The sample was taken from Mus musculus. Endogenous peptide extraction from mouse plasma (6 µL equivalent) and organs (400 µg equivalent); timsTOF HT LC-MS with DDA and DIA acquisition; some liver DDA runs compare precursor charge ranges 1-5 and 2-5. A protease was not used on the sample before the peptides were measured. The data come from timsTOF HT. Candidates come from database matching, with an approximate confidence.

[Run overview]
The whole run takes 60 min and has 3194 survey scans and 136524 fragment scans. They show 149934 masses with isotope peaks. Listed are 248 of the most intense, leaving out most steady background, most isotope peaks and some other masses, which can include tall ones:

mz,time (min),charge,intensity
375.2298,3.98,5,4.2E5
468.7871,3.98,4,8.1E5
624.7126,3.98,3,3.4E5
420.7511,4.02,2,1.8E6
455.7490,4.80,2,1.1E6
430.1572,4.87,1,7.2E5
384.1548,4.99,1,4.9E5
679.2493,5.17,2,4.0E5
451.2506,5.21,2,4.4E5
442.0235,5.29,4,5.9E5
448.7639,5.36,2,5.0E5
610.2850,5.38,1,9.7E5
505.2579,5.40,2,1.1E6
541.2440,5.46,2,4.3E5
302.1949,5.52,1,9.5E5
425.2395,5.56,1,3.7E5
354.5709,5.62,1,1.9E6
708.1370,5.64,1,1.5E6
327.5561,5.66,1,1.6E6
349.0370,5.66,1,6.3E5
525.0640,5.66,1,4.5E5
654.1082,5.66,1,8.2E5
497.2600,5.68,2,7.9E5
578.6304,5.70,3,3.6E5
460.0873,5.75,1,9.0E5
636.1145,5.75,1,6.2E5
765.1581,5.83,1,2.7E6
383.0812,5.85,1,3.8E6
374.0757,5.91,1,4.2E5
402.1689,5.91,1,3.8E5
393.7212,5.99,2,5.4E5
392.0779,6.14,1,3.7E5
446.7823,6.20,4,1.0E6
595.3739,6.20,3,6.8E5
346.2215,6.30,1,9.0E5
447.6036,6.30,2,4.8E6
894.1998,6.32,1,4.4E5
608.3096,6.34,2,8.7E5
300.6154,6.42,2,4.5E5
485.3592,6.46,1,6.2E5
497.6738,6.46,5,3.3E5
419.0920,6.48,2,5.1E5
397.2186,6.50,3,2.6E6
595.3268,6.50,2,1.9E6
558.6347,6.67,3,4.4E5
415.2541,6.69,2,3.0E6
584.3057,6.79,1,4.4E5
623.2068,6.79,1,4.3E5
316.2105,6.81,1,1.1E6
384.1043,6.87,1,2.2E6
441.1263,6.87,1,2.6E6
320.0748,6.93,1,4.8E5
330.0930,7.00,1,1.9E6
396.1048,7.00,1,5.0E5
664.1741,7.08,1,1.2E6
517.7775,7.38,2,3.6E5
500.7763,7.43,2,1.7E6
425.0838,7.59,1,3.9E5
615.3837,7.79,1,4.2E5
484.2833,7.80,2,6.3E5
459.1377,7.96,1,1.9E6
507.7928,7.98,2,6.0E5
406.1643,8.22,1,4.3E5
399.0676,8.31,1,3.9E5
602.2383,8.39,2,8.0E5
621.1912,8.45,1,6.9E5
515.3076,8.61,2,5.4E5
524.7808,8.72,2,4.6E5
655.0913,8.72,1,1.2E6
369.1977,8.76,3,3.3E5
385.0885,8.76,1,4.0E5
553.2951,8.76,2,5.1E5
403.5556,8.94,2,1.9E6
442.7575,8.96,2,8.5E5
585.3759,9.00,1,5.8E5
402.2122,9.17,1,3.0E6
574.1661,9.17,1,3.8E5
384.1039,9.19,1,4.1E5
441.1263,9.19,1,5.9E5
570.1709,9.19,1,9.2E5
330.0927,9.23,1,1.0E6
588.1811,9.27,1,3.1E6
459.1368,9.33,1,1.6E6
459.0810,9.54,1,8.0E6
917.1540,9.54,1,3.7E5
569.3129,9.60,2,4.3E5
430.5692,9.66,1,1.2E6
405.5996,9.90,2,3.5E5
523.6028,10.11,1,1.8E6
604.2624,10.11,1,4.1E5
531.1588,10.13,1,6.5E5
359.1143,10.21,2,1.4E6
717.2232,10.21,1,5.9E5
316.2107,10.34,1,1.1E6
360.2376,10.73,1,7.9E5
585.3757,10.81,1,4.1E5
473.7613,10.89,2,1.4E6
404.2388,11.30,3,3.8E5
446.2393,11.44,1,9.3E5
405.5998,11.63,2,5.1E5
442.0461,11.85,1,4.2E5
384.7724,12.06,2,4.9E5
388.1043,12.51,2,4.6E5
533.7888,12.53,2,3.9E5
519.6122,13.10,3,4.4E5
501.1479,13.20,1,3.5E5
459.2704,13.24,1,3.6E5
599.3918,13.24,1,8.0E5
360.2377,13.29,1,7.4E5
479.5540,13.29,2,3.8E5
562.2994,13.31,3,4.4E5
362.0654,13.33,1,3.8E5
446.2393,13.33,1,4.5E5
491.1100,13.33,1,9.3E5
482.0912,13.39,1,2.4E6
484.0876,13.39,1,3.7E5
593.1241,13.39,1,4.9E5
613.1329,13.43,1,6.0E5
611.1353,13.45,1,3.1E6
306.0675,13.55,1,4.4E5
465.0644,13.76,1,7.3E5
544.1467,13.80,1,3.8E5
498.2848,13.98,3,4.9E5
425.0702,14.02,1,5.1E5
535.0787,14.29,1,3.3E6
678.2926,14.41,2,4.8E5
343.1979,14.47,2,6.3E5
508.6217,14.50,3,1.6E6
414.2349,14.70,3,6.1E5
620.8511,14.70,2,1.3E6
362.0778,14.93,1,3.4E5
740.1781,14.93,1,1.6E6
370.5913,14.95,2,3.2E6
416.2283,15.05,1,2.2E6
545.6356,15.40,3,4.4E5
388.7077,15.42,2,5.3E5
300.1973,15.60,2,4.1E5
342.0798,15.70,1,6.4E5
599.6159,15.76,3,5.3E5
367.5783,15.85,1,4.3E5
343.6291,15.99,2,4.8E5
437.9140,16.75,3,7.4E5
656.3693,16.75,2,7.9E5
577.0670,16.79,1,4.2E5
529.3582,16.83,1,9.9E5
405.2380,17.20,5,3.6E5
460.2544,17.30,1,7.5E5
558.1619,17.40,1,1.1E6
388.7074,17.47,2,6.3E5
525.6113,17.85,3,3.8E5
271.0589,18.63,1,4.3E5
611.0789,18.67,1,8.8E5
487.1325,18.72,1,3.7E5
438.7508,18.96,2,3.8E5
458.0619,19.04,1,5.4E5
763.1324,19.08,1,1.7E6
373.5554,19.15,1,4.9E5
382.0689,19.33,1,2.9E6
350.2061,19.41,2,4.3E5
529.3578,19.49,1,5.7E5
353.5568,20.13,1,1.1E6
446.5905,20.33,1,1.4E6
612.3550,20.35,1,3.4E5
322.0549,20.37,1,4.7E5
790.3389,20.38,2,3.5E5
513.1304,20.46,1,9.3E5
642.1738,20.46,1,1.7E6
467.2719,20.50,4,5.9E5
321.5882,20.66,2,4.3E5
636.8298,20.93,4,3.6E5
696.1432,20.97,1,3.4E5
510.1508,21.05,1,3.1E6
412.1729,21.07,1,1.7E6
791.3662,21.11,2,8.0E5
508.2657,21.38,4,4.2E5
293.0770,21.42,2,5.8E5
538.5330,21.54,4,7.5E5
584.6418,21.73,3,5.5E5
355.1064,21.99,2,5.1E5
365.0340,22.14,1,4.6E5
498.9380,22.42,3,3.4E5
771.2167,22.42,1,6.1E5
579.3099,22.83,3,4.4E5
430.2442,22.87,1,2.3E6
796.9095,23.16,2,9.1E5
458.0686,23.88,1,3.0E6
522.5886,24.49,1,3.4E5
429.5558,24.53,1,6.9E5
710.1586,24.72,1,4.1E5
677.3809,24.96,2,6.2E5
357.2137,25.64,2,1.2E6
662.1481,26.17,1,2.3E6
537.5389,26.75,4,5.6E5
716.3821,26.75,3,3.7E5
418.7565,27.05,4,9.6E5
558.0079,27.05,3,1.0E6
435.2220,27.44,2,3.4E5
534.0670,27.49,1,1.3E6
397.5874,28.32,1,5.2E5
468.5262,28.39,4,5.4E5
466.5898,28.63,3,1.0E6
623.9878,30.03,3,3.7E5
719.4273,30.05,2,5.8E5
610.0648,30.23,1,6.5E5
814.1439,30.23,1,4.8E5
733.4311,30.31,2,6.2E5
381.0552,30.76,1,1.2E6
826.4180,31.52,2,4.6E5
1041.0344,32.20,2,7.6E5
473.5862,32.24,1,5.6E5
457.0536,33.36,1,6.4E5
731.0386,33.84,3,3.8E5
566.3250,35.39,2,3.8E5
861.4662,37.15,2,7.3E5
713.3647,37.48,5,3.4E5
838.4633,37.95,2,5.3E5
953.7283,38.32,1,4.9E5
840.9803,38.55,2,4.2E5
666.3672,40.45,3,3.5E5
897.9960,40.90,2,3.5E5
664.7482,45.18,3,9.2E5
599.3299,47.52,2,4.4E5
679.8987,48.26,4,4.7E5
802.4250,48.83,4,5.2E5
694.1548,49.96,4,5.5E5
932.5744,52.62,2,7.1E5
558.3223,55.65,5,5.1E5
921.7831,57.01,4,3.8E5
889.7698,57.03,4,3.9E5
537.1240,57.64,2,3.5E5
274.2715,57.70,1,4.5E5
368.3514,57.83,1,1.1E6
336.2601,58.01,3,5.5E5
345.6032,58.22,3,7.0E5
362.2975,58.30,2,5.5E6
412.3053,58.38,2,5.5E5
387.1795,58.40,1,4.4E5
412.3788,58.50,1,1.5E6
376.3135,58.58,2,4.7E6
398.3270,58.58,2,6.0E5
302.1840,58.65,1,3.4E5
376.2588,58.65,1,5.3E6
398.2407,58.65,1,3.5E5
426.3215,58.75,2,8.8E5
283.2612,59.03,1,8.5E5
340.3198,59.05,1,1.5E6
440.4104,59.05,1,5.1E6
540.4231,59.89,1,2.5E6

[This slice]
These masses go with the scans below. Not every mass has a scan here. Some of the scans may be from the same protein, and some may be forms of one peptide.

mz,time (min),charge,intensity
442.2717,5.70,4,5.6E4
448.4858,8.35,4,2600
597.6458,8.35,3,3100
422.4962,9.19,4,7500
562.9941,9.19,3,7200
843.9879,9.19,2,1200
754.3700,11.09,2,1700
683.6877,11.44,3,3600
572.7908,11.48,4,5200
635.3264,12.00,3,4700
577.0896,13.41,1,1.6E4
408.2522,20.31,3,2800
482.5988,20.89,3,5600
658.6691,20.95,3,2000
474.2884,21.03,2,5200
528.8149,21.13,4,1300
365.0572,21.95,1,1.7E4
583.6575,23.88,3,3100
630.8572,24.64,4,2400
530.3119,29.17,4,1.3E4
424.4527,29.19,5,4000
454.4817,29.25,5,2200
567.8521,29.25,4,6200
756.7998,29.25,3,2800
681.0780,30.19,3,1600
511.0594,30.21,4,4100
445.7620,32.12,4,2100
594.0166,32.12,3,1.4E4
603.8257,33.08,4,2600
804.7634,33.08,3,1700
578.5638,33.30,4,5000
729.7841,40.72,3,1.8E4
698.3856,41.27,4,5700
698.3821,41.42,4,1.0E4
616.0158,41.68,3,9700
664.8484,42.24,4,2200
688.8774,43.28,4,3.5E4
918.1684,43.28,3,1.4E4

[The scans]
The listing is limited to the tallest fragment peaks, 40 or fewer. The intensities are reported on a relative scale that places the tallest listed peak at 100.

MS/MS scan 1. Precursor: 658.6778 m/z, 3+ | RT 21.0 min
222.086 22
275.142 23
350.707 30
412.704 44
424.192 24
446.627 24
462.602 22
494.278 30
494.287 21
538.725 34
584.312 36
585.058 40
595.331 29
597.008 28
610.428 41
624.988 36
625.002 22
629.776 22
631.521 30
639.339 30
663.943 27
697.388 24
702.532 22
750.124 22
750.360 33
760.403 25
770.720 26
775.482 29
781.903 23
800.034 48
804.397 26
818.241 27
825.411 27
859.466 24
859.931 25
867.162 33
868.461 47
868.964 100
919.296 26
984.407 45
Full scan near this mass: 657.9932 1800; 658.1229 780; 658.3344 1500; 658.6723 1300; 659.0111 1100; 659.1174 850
Sequences that fit:
- THAMGVNIYKEGQDVALK, probability 60%
Annotation: 868.46 y16^2+, 412.70 b8^2+, 494.28 y9^2+, 859.93 y16-17^2+, 859.47 y8

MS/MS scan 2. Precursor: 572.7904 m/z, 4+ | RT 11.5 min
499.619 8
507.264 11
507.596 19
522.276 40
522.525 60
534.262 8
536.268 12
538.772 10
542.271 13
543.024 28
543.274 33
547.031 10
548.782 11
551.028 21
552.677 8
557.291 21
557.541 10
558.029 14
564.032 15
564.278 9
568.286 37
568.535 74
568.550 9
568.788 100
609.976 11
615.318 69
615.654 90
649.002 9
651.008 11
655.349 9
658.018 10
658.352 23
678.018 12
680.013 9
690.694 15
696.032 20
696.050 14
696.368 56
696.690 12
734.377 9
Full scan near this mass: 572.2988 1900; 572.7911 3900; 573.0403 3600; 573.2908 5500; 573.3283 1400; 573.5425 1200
Sequences that fit:
- SDNKPLDRERSSTFLERHT, probability 90%
Annotation: 568.79 prec-17^4+ 13C, 615.65 y15^3+ 13C, 568.54 prec-17^4+, 615.32 y15^3+, 522.53 y17^4+ 13C, 522.28 y17^4+, 568.29 prec-18^4+, 658.35 y16^3+ 13C, 696.03 y17^3+, 542.27 y4, 678.02 b17^3+, 658.02 y16^3+, 734.38 y18^3+, 655.35 b6

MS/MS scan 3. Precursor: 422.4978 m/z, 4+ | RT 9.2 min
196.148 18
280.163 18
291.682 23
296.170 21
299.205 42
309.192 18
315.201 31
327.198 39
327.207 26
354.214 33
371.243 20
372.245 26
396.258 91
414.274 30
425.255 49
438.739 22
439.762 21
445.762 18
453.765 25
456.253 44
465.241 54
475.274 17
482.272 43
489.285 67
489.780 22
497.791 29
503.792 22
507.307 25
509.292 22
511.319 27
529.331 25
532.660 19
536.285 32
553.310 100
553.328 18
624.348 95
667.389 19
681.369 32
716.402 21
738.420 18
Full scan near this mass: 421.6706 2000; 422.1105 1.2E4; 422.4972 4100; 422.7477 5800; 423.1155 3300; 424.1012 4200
Sequences that fit:
- APKGAQAPKGAQAPVKAP, probability 99%
Annotation: 553.31 b6, 624.35 b7, 489.29 b11^2+, 425.26 b5, 482.27 int(PKGAQ), 354.21 b4, 536.29 b6-17, 315.20 y3, 414.27 y4, 511.32 y5, 453.77 b10^2+, 291.68 y6^2+, 667.39 y14^2+, 280.16 b3-17, 475.27 y10-17^2+

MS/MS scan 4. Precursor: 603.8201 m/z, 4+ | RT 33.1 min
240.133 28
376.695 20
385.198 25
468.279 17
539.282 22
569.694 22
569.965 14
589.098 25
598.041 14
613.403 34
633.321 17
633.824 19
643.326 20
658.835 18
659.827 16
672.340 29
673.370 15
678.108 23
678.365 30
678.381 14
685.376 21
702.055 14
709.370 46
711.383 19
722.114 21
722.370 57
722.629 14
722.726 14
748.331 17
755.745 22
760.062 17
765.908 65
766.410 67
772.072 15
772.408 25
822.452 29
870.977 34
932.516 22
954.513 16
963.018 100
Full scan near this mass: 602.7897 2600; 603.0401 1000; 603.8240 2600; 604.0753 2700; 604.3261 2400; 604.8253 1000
Sequences that fit:
- VMEKPSPLLVGREFVRQYYT, probability 90%
Annotation: 963.02 y16^2+, 766.41 y12^2+ 13C, 765.91 y12^2+, 709.37 y11^2+, 870.98 y14^2+, 672.34 b6, 822.45 y13^2+, 385.20 b7^2+, 659.83 y10^2+, 954.51 y16-17^2+

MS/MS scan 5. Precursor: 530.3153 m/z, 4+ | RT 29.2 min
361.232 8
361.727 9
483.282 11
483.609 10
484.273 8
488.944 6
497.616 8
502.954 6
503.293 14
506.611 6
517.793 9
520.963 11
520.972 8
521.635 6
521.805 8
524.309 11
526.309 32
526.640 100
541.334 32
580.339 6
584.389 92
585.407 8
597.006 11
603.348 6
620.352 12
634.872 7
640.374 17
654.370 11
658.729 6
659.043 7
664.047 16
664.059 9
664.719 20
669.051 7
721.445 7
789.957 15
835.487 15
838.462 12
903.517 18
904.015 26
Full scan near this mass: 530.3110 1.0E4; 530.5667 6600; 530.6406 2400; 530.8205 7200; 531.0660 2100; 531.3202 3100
Sequences that fit:
- KALLDMRTLLQNHPRAKL, probability 99%
Annotation: 526.64 y13^3+, 584.39 y5, 541.33 b5, 904.02 y15^2+ 13C, 903.52 y15^2+, 640.37 y16^3+, 664.05 y17^3+, 835.49 y7, 620.35 b16^3+, 838.46 y14-17^2+, 524.31 b5-17, 654.37 b6-18, 521.81 b9^2+, 361.23 y6^2+, 721.45 y6

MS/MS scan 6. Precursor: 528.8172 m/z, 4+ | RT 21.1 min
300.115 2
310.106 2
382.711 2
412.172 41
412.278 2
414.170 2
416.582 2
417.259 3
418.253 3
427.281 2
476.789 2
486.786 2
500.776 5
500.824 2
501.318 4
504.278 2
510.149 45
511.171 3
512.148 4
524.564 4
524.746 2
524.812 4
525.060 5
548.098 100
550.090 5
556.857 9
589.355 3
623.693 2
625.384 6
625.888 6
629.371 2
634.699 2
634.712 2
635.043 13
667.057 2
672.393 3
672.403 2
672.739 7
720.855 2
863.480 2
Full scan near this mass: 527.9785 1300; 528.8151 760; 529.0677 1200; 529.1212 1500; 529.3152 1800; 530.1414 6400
Sequences that fit:
- PLHRYPVHLWQKLRLR, probability 90%
Annotation: 556.86 y8^2+, 625.89 y9^2+ 13C, 625.38 y9^2+, 500.78 b8^2+, 525.06 prec-17^4+ 13C2, 524.81 prec-17^4+ 13C, 524.56 prec-17^4+, 417.26 y9^3+, 634.71 y14^3+, 672.40 y15^3+, 863.48 b7, 427.28 y3-17, 382.71 b6^2+

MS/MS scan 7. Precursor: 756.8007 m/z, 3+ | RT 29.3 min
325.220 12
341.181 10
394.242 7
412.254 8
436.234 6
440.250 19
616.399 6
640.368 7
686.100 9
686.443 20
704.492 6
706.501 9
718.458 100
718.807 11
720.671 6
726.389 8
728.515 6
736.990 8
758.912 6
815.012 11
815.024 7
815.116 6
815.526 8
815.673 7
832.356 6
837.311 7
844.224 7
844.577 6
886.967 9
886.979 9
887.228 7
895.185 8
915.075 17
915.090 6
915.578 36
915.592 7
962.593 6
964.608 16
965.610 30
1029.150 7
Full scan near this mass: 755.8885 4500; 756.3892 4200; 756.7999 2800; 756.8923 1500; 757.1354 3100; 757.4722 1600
Sequences that fit:
- DPKVSLAVLNPYIKRTVKVK, probability 60%
Annotation: 718.46 y19^3+, 915.58 y16^2+ 13C, 440.25 b4, 915.08 y16^2+, 964.61 y17^2+, 815.01 y14^2+, 341.18 b3, 412.25 a4, 640.37 b6, 616.40 y10^2+

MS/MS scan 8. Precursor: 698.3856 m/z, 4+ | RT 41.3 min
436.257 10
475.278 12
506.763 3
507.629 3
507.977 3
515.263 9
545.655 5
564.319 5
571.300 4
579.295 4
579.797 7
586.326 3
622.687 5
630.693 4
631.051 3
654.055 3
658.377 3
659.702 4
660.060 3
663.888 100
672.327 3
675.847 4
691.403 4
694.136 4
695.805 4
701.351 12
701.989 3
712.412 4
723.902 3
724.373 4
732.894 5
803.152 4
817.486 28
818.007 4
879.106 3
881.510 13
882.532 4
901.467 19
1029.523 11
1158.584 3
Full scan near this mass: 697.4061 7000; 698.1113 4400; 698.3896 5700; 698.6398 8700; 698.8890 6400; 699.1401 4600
Sequences that fit:
- KAHQDALPRLPVPPLQQSLDYYLK, probability 90%
Annotation: 663.89 b12^2+, 817.49 b15^2+, 901.47 y7, 881.51 b16^2+, 475.28 b13^3+, 701.35 y5, 1029.52 y8, 436.26 int(PPLQ), 515.26 y8^2+, 564.32 int(PPLQQ), 732.89 y12^2+, 659.70 b18^3+, 724.37 y12-17^2+, 675.85 y11-17^2+, 579.30 y9^2+, 694.14 prec-17^4+, 712.41 b13^2+, 630.69 b17^3+, 507.63 b14^3+, 586.33 y4

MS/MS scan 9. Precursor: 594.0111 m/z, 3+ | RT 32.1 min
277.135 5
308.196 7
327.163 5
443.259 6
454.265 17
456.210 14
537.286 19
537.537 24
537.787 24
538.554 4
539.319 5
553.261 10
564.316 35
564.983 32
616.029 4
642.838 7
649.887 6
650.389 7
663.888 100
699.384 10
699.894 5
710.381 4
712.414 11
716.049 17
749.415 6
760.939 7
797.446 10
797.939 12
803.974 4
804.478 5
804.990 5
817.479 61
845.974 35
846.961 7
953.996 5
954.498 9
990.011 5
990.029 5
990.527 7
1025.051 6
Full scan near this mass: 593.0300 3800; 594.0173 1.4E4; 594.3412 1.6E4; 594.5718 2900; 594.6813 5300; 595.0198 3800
Against scan 8, the neutral mass is about 1010.50 Da lighter. Shared peaks include scan 8's b12^2+, b13^2+ and b15^2+.
Sequences that fit:
- KAHQDALPRLPVPPLQ, probability 90%
Annotation: 663.89 b12^2+, 817.48 b15^2+, 454.27 y4, 712.41 b13^2+, 308.20 int(PPL), 760.94 b14^2+, 650.39 y6

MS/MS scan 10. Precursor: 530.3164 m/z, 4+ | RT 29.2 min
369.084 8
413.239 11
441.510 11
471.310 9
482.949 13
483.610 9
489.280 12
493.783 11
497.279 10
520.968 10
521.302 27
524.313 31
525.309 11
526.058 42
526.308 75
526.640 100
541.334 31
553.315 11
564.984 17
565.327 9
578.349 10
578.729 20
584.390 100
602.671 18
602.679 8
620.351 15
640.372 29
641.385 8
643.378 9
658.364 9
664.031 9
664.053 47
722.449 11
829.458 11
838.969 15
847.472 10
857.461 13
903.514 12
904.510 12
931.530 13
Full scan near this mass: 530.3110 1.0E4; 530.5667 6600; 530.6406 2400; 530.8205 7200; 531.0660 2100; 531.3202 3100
The same precursor as scan 5 and at about the same time. Shared peaks include that scan's b5, b16^3+, y5, y13^3+, y15^2+, y16^3+ and y17^3+.
Sequences that fit:
- KALLDMRTLLQNHPRAKL, probability 90%
Annotation: 526.64 y13^3+, 584.39 y5, 526.31 prec-17^4+ 13C, 664.05 y17^3+, 526.06 prec-17^4+, 541.33 b5, 524.31 b5-17, 640.37 y16^3+, 564.98 y14^3+, 620.35 b16^3+, 903.51 y15^2+, 413.24 int(ALLD), 578.35 b10^2+, 602.68 y15^3+

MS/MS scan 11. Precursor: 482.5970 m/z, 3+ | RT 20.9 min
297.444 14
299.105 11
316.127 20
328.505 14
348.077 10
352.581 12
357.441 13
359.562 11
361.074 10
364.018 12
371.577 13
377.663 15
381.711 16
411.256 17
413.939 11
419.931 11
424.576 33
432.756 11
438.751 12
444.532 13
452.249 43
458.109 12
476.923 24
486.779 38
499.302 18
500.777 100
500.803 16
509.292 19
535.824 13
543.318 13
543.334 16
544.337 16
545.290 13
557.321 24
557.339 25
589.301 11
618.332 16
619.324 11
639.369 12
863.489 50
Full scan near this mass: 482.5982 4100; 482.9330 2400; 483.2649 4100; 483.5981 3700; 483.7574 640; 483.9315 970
Sequences that fit:
- PLHRYPVHLWQ, probability 75%
Annotation: 500.78 b8^2+, 863.49 b7, 557.32 b9^2+, 476.92 prec-17^3+, 316.13 y2-17, 618.33 y9^2+

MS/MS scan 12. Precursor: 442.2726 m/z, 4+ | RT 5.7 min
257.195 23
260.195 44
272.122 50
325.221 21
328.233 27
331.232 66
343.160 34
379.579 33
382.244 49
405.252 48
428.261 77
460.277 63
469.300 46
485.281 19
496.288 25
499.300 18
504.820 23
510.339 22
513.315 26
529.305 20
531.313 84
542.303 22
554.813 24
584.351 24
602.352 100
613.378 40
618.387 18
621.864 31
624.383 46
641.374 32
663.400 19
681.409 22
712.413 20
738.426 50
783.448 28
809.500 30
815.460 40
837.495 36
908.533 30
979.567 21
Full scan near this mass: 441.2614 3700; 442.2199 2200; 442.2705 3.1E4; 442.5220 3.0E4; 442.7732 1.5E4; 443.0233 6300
Sequences that fit:
- AKKPVGKGGKGGVAAEALK, probability 99%
Annotation: 602.35 y6, 531.31 y5, 331.23 y3, 460.28 y4, 272.12 int(AAE), 382.24 int(KPVG), 260.20 y2, 815.46 y9, 343.16 int(AAEA), 621.86 y14^2+, 328.23 b3, 496.29 int(PVGKGG), 584.35 y6-18, 504.82 b11^2+, 325.22 int(KPV), 529.31 y12^2+, 618.39 b14^2+

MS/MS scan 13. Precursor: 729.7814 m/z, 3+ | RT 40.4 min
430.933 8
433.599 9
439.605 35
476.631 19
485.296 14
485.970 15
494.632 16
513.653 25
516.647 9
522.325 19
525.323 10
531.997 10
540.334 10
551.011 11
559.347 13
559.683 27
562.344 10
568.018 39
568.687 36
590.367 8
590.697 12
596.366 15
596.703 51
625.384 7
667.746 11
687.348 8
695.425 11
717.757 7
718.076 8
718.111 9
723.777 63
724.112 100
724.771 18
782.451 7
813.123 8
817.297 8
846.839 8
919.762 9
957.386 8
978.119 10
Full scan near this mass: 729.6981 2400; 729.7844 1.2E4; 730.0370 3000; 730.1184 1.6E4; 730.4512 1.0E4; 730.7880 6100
Sequences that fit: none found

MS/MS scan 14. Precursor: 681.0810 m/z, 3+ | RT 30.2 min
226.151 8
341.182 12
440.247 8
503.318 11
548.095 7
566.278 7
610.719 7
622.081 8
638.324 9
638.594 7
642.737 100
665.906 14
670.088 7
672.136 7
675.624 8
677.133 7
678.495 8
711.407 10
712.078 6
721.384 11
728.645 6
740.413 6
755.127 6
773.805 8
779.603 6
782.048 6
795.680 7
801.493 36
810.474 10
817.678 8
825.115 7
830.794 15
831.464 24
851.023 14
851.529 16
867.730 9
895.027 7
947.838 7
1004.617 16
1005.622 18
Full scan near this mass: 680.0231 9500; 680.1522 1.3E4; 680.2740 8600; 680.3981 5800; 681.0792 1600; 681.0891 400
Sequences that fit:
- DPKVSLAVLNPYIKRTVK, probability 90%
Annotation: 642.74 y17^3+, 801.49 y14^2+, 1005.62 y8 13C, 851.53 y15^2+ 13C, 1004.62 y8, 665.91 y11^2+, 851.02 y15^2+, 341.18 b3, 810.47 b8, 711.41 b7, 440.25 b4

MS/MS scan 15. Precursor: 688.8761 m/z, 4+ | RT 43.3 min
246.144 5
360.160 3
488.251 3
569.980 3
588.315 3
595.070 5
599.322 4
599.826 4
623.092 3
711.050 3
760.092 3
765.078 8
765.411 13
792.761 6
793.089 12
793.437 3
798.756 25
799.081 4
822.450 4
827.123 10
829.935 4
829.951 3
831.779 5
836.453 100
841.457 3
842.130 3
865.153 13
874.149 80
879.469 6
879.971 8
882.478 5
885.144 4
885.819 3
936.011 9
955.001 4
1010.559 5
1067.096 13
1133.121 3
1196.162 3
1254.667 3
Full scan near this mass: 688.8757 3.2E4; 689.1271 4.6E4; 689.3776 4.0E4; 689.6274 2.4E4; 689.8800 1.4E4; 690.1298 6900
Relative to scan 4, this peptide measures about 340.22 Da heavier. Moved by the same mass, divided by the ion's charge: that scan's y10^2+ to 829.94 (y13^2+ here), y11^2+ to 879.47 (y14^2+ here), y12^2+ to 936.01 (y15^2+ here), y16^2+ to 1133.12 (y19^2+ here).
Sequences that fit:
- VMEKPSPLLVGREFVRQYYTLLN, probability 99%
Annotation: 836.45 b21^3+, 874.15 b22^3+, 798.76 b20^3+, 765.41 b19^3+ 13C, 936.01 y15^2+, 879.97 y14^2+ 13C, 765.08 b19^3+, 879.47 y14^2+, 882.48 b8, 246.14 y2, 829.94 y13^2+, 885.14 y22^3+, 841.46 y21^3+, 1133.12 y19^2+, 488.25 b4, 360.16 b3

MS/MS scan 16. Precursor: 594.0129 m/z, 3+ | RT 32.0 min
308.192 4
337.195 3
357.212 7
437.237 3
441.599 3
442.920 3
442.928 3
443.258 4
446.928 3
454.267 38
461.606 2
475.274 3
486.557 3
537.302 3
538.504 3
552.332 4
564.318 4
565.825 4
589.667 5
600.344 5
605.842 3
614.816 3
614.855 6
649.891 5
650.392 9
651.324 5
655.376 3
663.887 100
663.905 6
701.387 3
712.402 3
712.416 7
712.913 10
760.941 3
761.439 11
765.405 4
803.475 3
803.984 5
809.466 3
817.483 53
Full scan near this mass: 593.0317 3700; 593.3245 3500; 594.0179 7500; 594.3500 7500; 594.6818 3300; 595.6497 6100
The same precursor as scan 9 and at about the same time. Shared peaks include that scan's b12^2+, b13^2+, b14^2+, b15^2+, y4 and y6.
Sequences that fit:
- KAHQDALPRLPVPPLQ, probability 90%
Annotation: 663.89 b12^2+, 817.48 b15^2+, 454.27 y4, 712.91 b13^2+ 13C, 650.39 y6, 712.42 b13^2+, 357.21 y3, 651.32 b6, 565.83 b10^2+, 337.20 b3, 760.94 b14^2+, 437.24 y4-17, 605.84 b11-17^2+, 655.38 b12-17^2+

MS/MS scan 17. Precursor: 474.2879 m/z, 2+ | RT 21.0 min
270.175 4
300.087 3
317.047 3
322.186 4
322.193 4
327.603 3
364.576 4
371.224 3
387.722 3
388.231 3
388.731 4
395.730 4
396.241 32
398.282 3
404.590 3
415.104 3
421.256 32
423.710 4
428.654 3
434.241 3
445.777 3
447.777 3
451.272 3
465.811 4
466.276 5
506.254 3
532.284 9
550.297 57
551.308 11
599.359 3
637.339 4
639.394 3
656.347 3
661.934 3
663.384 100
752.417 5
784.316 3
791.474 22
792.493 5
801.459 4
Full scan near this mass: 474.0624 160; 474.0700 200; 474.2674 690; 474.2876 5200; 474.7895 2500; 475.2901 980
Sequences that fit:
- GVKLEVFR, probability 99%
Annotation: 663.38 y5, 550.30 y4, 421.26 y3, 396.24 y6^2+, 791.47 y6, 532.28 y4-18, 322.19 y2, 445.78 y7^2+, 398.28 b4

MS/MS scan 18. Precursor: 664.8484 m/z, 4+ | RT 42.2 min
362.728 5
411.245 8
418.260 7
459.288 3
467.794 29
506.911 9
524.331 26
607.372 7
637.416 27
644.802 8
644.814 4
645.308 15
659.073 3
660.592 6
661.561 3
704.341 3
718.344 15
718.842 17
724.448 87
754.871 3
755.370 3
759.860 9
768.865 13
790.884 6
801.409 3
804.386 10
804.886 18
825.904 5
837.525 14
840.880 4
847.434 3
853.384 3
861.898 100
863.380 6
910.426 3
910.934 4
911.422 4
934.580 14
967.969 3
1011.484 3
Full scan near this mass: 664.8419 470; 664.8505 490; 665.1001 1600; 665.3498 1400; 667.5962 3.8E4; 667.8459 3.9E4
Sequences that fit:
- GSENEMRRSVAAFTADPLSLLRHV, probability 90%
Annotation: 861.90 b16^2+, 724.45 y6, 467.79 y8^2+, 637.42 y5, 524.33 y4, 804.89 b15^2+ 13C, 718.84 b13^2+ 13C, 718.34 b13^2+, 837.53 y7, 934.58 y8, 768.87 b14^2+, 804.39 b15^2+, 759.86 b14-18^2+, 411.25 y3, 644.80 b12^2+, 660.59 prec-17^4+, 362.73 y6^2+, 910.93 b17^2+ 13C, 853.38 b16-17^2+, 459.29 y8-17^2+, 801.41 b22^3+, 910.43 b17^2+

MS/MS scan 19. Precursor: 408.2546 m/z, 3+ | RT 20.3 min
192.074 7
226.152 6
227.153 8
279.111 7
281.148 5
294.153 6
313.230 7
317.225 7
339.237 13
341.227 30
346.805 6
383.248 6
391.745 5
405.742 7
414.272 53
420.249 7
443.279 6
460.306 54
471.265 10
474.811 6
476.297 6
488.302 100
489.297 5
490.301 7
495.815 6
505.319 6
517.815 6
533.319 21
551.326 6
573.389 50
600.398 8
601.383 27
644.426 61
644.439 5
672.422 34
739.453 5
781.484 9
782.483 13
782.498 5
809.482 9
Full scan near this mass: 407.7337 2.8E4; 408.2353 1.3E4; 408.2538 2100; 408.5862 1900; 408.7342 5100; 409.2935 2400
Sequences that fit:
- RLAFIAHPKLG, probability 99%
Annotation: 488.30 b4, 644.43 a6, 460.31 a4, 414.27 y4, 573.39 a5, 672.42 b6, 341.23 b3, 601.38 b5, 339.24 int(PKL), 471.27 b4-17, 809.48 b7, 781.48 a7, 313.23 a3, 476.30 int(HPKL), 517.82 b9^2+, 551.33 y5

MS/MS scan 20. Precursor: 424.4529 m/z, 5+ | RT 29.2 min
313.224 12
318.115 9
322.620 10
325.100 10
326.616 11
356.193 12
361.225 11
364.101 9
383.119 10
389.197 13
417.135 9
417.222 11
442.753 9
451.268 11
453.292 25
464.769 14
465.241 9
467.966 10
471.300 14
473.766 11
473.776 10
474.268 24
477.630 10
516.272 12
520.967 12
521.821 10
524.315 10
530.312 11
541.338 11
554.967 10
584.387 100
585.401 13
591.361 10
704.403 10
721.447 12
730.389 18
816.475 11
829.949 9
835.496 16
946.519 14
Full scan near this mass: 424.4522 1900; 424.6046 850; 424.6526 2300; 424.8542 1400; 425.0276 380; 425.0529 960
Same neutral mass as scan 5, in a different charge state and at about the same time. The peaks in common include scan 5's b5, y5, y6, y6^2+ and y7.
Sequences that fit:
- KALLDMRTLLQNHPRAKL, probability 90%
Annotation: 584.39 y5, 453.29 int(PRAK), 835.50 y7, 946.52 y8-17, 389.20 int(MRT), 721.45 y6, 313.22 b3, 356.19 int(LQN), 530.31 y9-17^2+, 361.23 y6^2+, 473.77 y8-17^2+, 541.34 b5, 524.32 b5-17

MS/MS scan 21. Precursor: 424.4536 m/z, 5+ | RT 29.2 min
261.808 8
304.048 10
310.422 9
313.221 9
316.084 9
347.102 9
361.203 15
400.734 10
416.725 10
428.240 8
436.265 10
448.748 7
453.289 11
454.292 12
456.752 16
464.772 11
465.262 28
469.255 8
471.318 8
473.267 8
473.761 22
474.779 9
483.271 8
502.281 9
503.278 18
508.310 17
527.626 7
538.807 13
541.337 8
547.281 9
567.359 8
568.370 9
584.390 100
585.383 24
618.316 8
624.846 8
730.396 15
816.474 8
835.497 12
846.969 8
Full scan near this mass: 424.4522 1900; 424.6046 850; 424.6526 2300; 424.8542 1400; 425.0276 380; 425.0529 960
Same neutral mass as scan 5, in a different charge state and at about the same time. Recurring here: that scan's b5, y5 and y7.
Sequences that fit:
- KALLDMRTLLQNHPRAKL, probability 90%
Annotation: 584.39 y5, 465.26 b8^2+, 473.76 y8-17^2+, 456.75 b8-17^2+, 835.50 y7, 313.22 b3, 502.28 int(MRTL), 541.34 b5, 846.97 y14^2+, 567.36 y5-17

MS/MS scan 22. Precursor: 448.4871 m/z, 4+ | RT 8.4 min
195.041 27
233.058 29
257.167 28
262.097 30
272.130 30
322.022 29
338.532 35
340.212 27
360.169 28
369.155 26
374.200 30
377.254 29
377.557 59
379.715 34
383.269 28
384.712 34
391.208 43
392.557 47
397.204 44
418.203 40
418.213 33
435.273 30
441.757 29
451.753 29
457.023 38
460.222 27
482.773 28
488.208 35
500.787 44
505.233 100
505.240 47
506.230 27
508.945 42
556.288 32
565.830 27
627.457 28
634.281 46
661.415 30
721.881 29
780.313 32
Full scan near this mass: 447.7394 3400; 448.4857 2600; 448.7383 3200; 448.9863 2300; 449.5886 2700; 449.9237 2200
Sequences that fit:
- AMHKATKLLYESRDQ, probability 90%
Annotation: 505.24 y4, 634.28 y5, 418.20 y3, 488.21 y4-17, 384.71 b7^2+, 780.31 y6-17

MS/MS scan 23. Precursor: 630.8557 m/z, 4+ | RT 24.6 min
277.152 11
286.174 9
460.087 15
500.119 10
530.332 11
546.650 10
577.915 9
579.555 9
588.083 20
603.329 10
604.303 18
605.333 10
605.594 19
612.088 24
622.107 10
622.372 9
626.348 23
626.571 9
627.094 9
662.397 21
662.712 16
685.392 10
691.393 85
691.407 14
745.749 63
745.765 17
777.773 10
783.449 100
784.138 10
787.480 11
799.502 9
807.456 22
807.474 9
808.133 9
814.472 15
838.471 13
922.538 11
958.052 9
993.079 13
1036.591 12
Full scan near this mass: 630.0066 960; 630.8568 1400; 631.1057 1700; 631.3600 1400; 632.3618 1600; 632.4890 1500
Sequences that fit:
- TALYSAASKEKKLDQVEKELLR, probability 90%
Annotation: 783.45 y20^3+, 691.39 y18^3+, 745.75 y19^3+, 626.35 prec-18^4+, 662.40 y17^3+, 605.59 y21^4+, 814.47 y13^2+, 993.08 y17^2+, 1036.59 y18^2+, 787.48 y6, 530.33 y4, 286.17 b3

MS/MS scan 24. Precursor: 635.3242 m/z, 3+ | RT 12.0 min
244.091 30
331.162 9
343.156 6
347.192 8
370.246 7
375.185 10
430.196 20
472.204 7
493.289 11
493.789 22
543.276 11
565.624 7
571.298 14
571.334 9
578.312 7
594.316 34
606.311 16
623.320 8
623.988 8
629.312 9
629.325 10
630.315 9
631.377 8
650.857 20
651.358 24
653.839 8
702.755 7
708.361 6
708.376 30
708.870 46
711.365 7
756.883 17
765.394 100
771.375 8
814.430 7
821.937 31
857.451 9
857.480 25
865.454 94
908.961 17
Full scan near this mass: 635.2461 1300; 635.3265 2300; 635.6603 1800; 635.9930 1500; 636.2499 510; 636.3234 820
Sequences that fit:
- SSSLNDISDKPEKDQLK, probability 99%
Annotation: 765.39 y13^2+, 865.45 y15^2+, 594.32 y10^2+, 821.94 y14^2+, 244.09 b3-18, 708.38 y12^2+, 857.48 y7, 651.36 y11^2+ 13C, 430.20 int(SLND), 650.86 y11^2+, 756.88 y13-17^2+, 908.96 y16^2+, 606.31 y16^3+, 493.29 y8^2+, 375.19 b4, 629.33 prec-18^3+, 331.16 int(SDK), 347.19 a4, 631.38 y5, 711.37 int(PEKDQL), 472.20 b5-17, 370.25 y3-18

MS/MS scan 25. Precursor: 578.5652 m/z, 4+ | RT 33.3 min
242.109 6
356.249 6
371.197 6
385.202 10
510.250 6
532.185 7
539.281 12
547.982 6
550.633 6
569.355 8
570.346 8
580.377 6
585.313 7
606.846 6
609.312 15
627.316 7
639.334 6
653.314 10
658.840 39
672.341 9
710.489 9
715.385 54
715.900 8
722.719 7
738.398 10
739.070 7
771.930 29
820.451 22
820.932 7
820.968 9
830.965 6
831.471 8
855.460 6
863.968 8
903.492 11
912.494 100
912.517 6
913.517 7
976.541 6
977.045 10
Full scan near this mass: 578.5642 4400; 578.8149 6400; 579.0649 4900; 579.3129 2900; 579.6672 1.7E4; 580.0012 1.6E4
Compared with scan 4, the neutral mass is about 101.02 Da lighter. Shared peaks include scan 4's b6 and b7^2+. Shifted by that mass, divided by the ion's charge: that scan's y10^2+ to 609.31 (y9^2+ here), y12^2+ to 715.39 (y11^2+ here), y13^2+ to 771.93 (y12^2+ here), y14^2+ to 820.45 (y13^2+ here), y16^2+ to 912.49 (y15^2+ here).
Sequences that fit:
- VMEKPSPLLVGREFVRQYY, probability 90%
Annotation: 912.49 y15^2+, 715.39 y11^2+, 658.84 y10^2+, 771.93 y12^2+, 820.45 y13^2+, 609.31 y9^2+, 903.49 y15-18^2+, 977.05 y16^2+ 13C, 385.20 b7^2+, 672.34 b6, 863.97 y14^2+, 585.31 b5, 855.46 y14-17^2+, 976.54 y16^2+

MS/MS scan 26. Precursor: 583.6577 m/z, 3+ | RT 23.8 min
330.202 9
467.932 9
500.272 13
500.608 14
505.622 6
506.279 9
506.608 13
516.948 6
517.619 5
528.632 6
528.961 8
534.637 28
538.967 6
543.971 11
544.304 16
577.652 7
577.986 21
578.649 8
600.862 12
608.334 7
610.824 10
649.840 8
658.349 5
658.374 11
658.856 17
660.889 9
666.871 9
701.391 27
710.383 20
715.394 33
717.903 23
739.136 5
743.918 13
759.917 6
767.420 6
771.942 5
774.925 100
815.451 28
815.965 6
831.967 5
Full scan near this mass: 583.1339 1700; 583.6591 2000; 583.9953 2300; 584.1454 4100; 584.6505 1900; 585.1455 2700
Sequences that fit:
- SLNDITKREKFSPLT, probability 90%
Annotation: 774.93 y13^2+, 815.45 b14^2+, 717.90 y12^2+, 577.99 prec-17^3+, 710.38 b12^2+, 330.20 y3, 666.87 b11^2+, 577.65 prec-18^3+, 516.95 y13^3+, 658.35 b11-17^2+

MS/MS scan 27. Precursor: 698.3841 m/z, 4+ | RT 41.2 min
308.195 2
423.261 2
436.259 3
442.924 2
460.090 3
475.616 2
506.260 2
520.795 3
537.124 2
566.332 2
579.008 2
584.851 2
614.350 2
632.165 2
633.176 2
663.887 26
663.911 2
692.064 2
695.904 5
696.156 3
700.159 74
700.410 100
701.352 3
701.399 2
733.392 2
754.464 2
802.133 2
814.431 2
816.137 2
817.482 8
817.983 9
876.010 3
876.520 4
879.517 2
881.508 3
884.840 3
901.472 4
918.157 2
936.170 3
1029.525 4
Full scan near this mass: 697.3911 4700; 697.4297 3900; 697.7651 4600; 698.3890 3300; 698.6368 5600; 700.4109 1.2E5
Same precursor as scan 8 and at about the same time. The peaks in common include that scan's b12^2+, b15^2+, b16^2+, y5, y7 and y8.
Sequences that fit:
- KAHQDALPRLPVPPLQQSLDYYLK, probability 90%
Annotation: 663.89 b12^2+, 817.98 b15^2+ 13C, 817.48 b15^2+, 901.47 y7, 1029.53 y8, 881.51 b16^2+, 701.35 y5, 814.43 y6, 423.26 y3, 506.26 y8-18^2+, 614.35 b11^2+, 442.92 b12^3+

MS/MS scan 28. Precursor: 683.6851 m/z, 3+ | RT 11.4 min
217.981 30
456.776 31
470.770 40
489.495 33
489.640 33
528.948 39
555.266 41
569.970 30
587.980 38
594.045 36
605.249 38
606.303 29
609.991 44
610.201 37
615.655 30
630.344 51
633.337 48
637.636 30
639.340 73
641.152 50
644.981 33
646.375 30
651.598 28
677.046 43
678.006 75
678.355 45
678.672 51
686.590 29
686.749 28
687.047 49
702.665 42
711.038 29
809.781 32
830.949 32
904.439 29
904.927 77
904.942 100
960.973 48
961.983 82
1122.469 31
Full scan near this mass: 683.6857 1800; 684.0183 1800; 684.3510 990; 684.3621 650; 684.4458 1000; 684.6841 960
Sequences that fit:
- KLYHRELPESYKAATGAD, probability 60%
Annotation: 678.01 prec-17^3+, 960.97 y17^2+, 555.27 y11^2+, 470.77 b7^2+, 904.44 y16^2+

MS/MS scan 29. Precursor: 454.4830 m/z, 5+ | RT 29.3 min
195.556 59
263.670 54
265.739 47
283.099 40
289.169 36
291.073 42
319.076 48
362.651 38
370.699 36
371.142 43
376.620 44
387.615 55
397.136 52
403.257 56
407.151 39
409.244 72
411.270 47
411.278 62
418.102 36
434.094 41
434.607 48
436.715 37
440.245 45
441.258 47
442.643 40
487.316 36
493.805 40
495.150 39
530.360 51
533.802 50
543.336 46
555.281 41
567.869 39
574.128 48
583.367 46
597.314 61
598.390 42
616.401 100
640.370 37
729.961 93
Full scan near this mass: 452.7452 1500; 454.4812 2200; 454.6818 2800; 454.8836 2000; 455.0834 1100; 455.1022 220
Sequences that fit:
- DPKVSLAVLNPYIKRTVKVK, probability 90%
Annotation: 616.40 y10^2+, 729.96 y12^2+, 411.27 y10^3+, 440.25 b4, 567.87 y9^2+, 640.37 b6

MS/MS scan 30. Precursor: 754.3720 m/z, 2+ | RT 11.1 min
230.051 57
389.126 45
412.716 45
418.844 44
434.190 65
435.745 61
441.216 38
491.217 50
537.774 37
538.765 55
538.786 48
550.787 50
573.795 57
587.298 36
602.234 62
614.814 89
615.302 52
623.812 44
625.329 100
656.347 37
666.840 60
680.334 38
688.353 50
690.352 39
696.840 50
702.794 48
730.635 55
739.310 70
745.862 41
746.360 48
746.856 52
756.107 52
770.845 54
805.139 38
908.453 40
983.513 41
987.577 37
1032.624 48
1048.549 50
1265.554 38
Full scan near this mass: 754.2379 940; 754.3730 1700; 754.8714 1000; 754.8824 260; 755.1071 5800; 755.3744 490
Sequences that fit:
- RELPESYKAATGAD, probability 40%
- LERSGRFGGNPGGFG, probability 15%
Annotation, assuming the first: 625.33 b5, 614.81 b11-18^2+, 434.19 y5, 615.30 y7-18, 746.86 prec-17^2+ 13C2, 746.36 prec-17^2+ 13C, 745.86 prec-17^2+, 537.77 b9^2+

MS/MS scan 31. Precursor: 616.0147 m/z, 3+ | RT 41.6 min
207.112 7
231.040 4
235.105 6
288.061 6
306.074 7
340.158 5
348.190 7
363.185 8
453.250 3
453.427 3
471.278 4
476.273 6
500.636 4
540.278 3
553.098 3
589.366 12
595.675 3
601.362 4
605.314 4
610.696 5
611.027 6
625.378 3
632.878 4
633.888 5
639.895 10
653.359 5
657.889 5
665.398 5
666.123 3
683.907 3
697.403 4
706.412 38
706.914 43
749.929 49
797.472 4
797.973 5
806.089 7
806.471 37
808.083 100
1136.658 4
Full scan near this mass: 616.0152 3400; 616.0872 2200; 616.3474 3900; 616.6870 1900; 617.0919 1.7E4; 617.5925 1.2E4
Sequences that fit:
- SFLSPNQILKLEIKTD, probability 99%
Annotation: 749.93 y13^2+, 706.91 y12^2+ 13C, 706.41 y12^2+, 806.47 b14^2+, 363.19 y3, 207.11 a2, 348.19 b3, 235.11 b2, 476.27 y4, 797.97 b14-17^2+, 657.89 y11^2+, 605.31 y5, 697.40 y12-18^2+, 471.28 y8-18^2+, 797.47 b14-18^2+

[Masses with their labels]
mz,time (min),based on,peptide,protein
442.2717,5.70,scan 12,AKKPVGKGGKGGVAAEALK,Mrpl54
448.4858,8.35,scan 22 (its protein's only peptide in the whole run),AMHKATKLLYESRDQ,Zfyve21 (rests on one peptide)
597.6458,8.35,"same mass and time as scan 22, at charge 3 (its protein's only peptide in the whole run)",AMHKATKLLYESRDQ,Zfyve21 (rests on one peptide)
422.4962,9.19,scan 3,APKGAQAPKGAQAPVKAP,Rpl29
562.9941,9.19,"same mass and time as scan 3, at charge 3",APKGAQAPKGAQAPVKAP,Rpl29
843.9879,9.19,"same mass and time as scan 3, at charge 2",APKGAQAPKGAQAPVKAP,Rpl29
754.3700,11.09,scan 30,RELPESYKAATGAD (only a guess),"Nudt6, if the peptide is right"
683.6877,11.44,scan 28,KLYHRELPESYKAATGAD (uncertain),"Nudt6, if the peptide is right"
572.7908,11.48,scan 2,SDNKPLDRERSSTFLERHT,Slc4a4
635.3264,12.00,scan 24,SSSLNDISDKPEKDQLK,Slc4a4
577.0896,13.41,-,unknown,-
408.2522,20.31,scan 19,RLAFIAHPKLG,Rpl29
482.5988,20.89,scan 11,PLHRYPVHLWQ (uncertain),"Mrpl28, if the peptide is right"
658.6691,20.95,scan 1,THAMGVNIYKEGQDVALK (uncertain),"Mrpl54, if the peptide is right"
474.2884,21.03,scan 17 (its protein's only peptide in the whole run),GVKLEVFR,Pet100 (rests on one peptide)
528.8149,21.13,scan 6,PLHRYPVHLWQKLRLR,Mrpl28
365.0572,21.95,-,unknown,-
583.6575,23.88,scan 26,SLNDITKREKFSPLT,Atp5po
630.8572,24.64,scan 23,TALYSAASKEKKLDQVEKELLR,Atp5po
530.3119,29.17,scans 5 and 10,KALLDMRTLLQNHPRAKL,Crat
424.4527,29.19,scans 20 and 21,KALLDMRTLLQNHPRAKL,Crat
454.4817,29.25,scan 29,DPKVSLAVLNPYIKRTVKVK,Atp5po
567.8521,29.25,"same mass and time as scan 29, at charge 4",DPKVSLAVLNPYIKRTVKVK,Atp5po
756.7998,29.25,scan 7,DPKVSLAVLNPYIKRTVKVK (uncertain),"Atp5po, if the peptide is right"
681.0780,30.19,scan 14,DPKVSLAVLNPYIKRTVK,Atp5po
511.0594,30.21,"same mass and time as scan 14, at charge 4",DPKVSLAVLNPYIKRTVK,Atp5po
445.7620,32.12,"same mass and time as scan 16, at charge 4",KAHQDALPRLPVPPLQ,Crat
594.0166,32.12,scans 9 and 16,KAHQDALPRLPVPPLQ,Crat
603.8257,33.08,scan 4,VMEKPSPLLVGREFVRQYYT,G3bp1 (or a close relative)
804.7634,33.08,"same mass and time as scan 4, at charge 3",VMEKPSPLLVGREFVRQYYT,G3bp1 (or a close relative)
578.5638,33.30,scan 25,VMEKPSPLLVGREFVRQYY,G3bp1 (or a close relative)
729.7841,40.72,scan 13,unknown,-
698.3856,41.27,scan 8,KAHQDALPRLPVPPLQQSLDYYLK,Crat
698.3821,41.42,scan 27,KAHQDALPRLPVPPLQQSLDYYLK,Crat
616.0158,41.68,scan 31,SFLSPNQILKLEIKTD,Atp5po
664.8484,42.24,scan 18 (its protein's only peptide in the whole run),GSENEMRRSVAAFTADPLSLLRHV,Arap1 (rests on one peptide)
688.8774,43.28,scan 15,VMEKPSPLLVGREFVRQYYTLLN,G3bp1 (or a close relative)
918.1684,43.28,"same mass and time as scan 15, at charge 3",VMEKPSPLLVGREFVRQYYTLLN,G3bp1 (or a close relative)

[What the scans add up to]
- Scans 2 and 24: 2 peptides of Electrogenic sodium bicarbonate cotransporter 1 (Slc4a4, O88343). These scans cover residues 255-271 and 1059-1077 of its 1079 residues.
- Scans 3 and 19: 2 peptides of Large ribosomal subunit protein eL29 (Rpl29, P47915). These scans cover residues 93-103 and 143-160 of its 160 residues.
- Scans 4, 15 and 25: 3 peptides of Ras GTPase-activating protein-binding protein 1 (G3bp1, P97855). These scans cover residues 2-24 of its 465 residues. Each could also come from a close relative.
- Scans 5, 8, 9, 10, 16, 20, 21 and 27: 3 peptides of Carnitine O-acetyltransferase (Crat, P47934). These scans cover residues 29-52 and 609-626 of its 626 residues.
- Scans 14, 23, 26, 29 and 31: 5 peptides of ATP synthase peripheral stalk subunit OSCP, mitochondrial (Atp5po, Q9DB20). These scans cover residues 43-64, 71-105 and 163-178 of its 213 residues. Scan 7 may belong here too.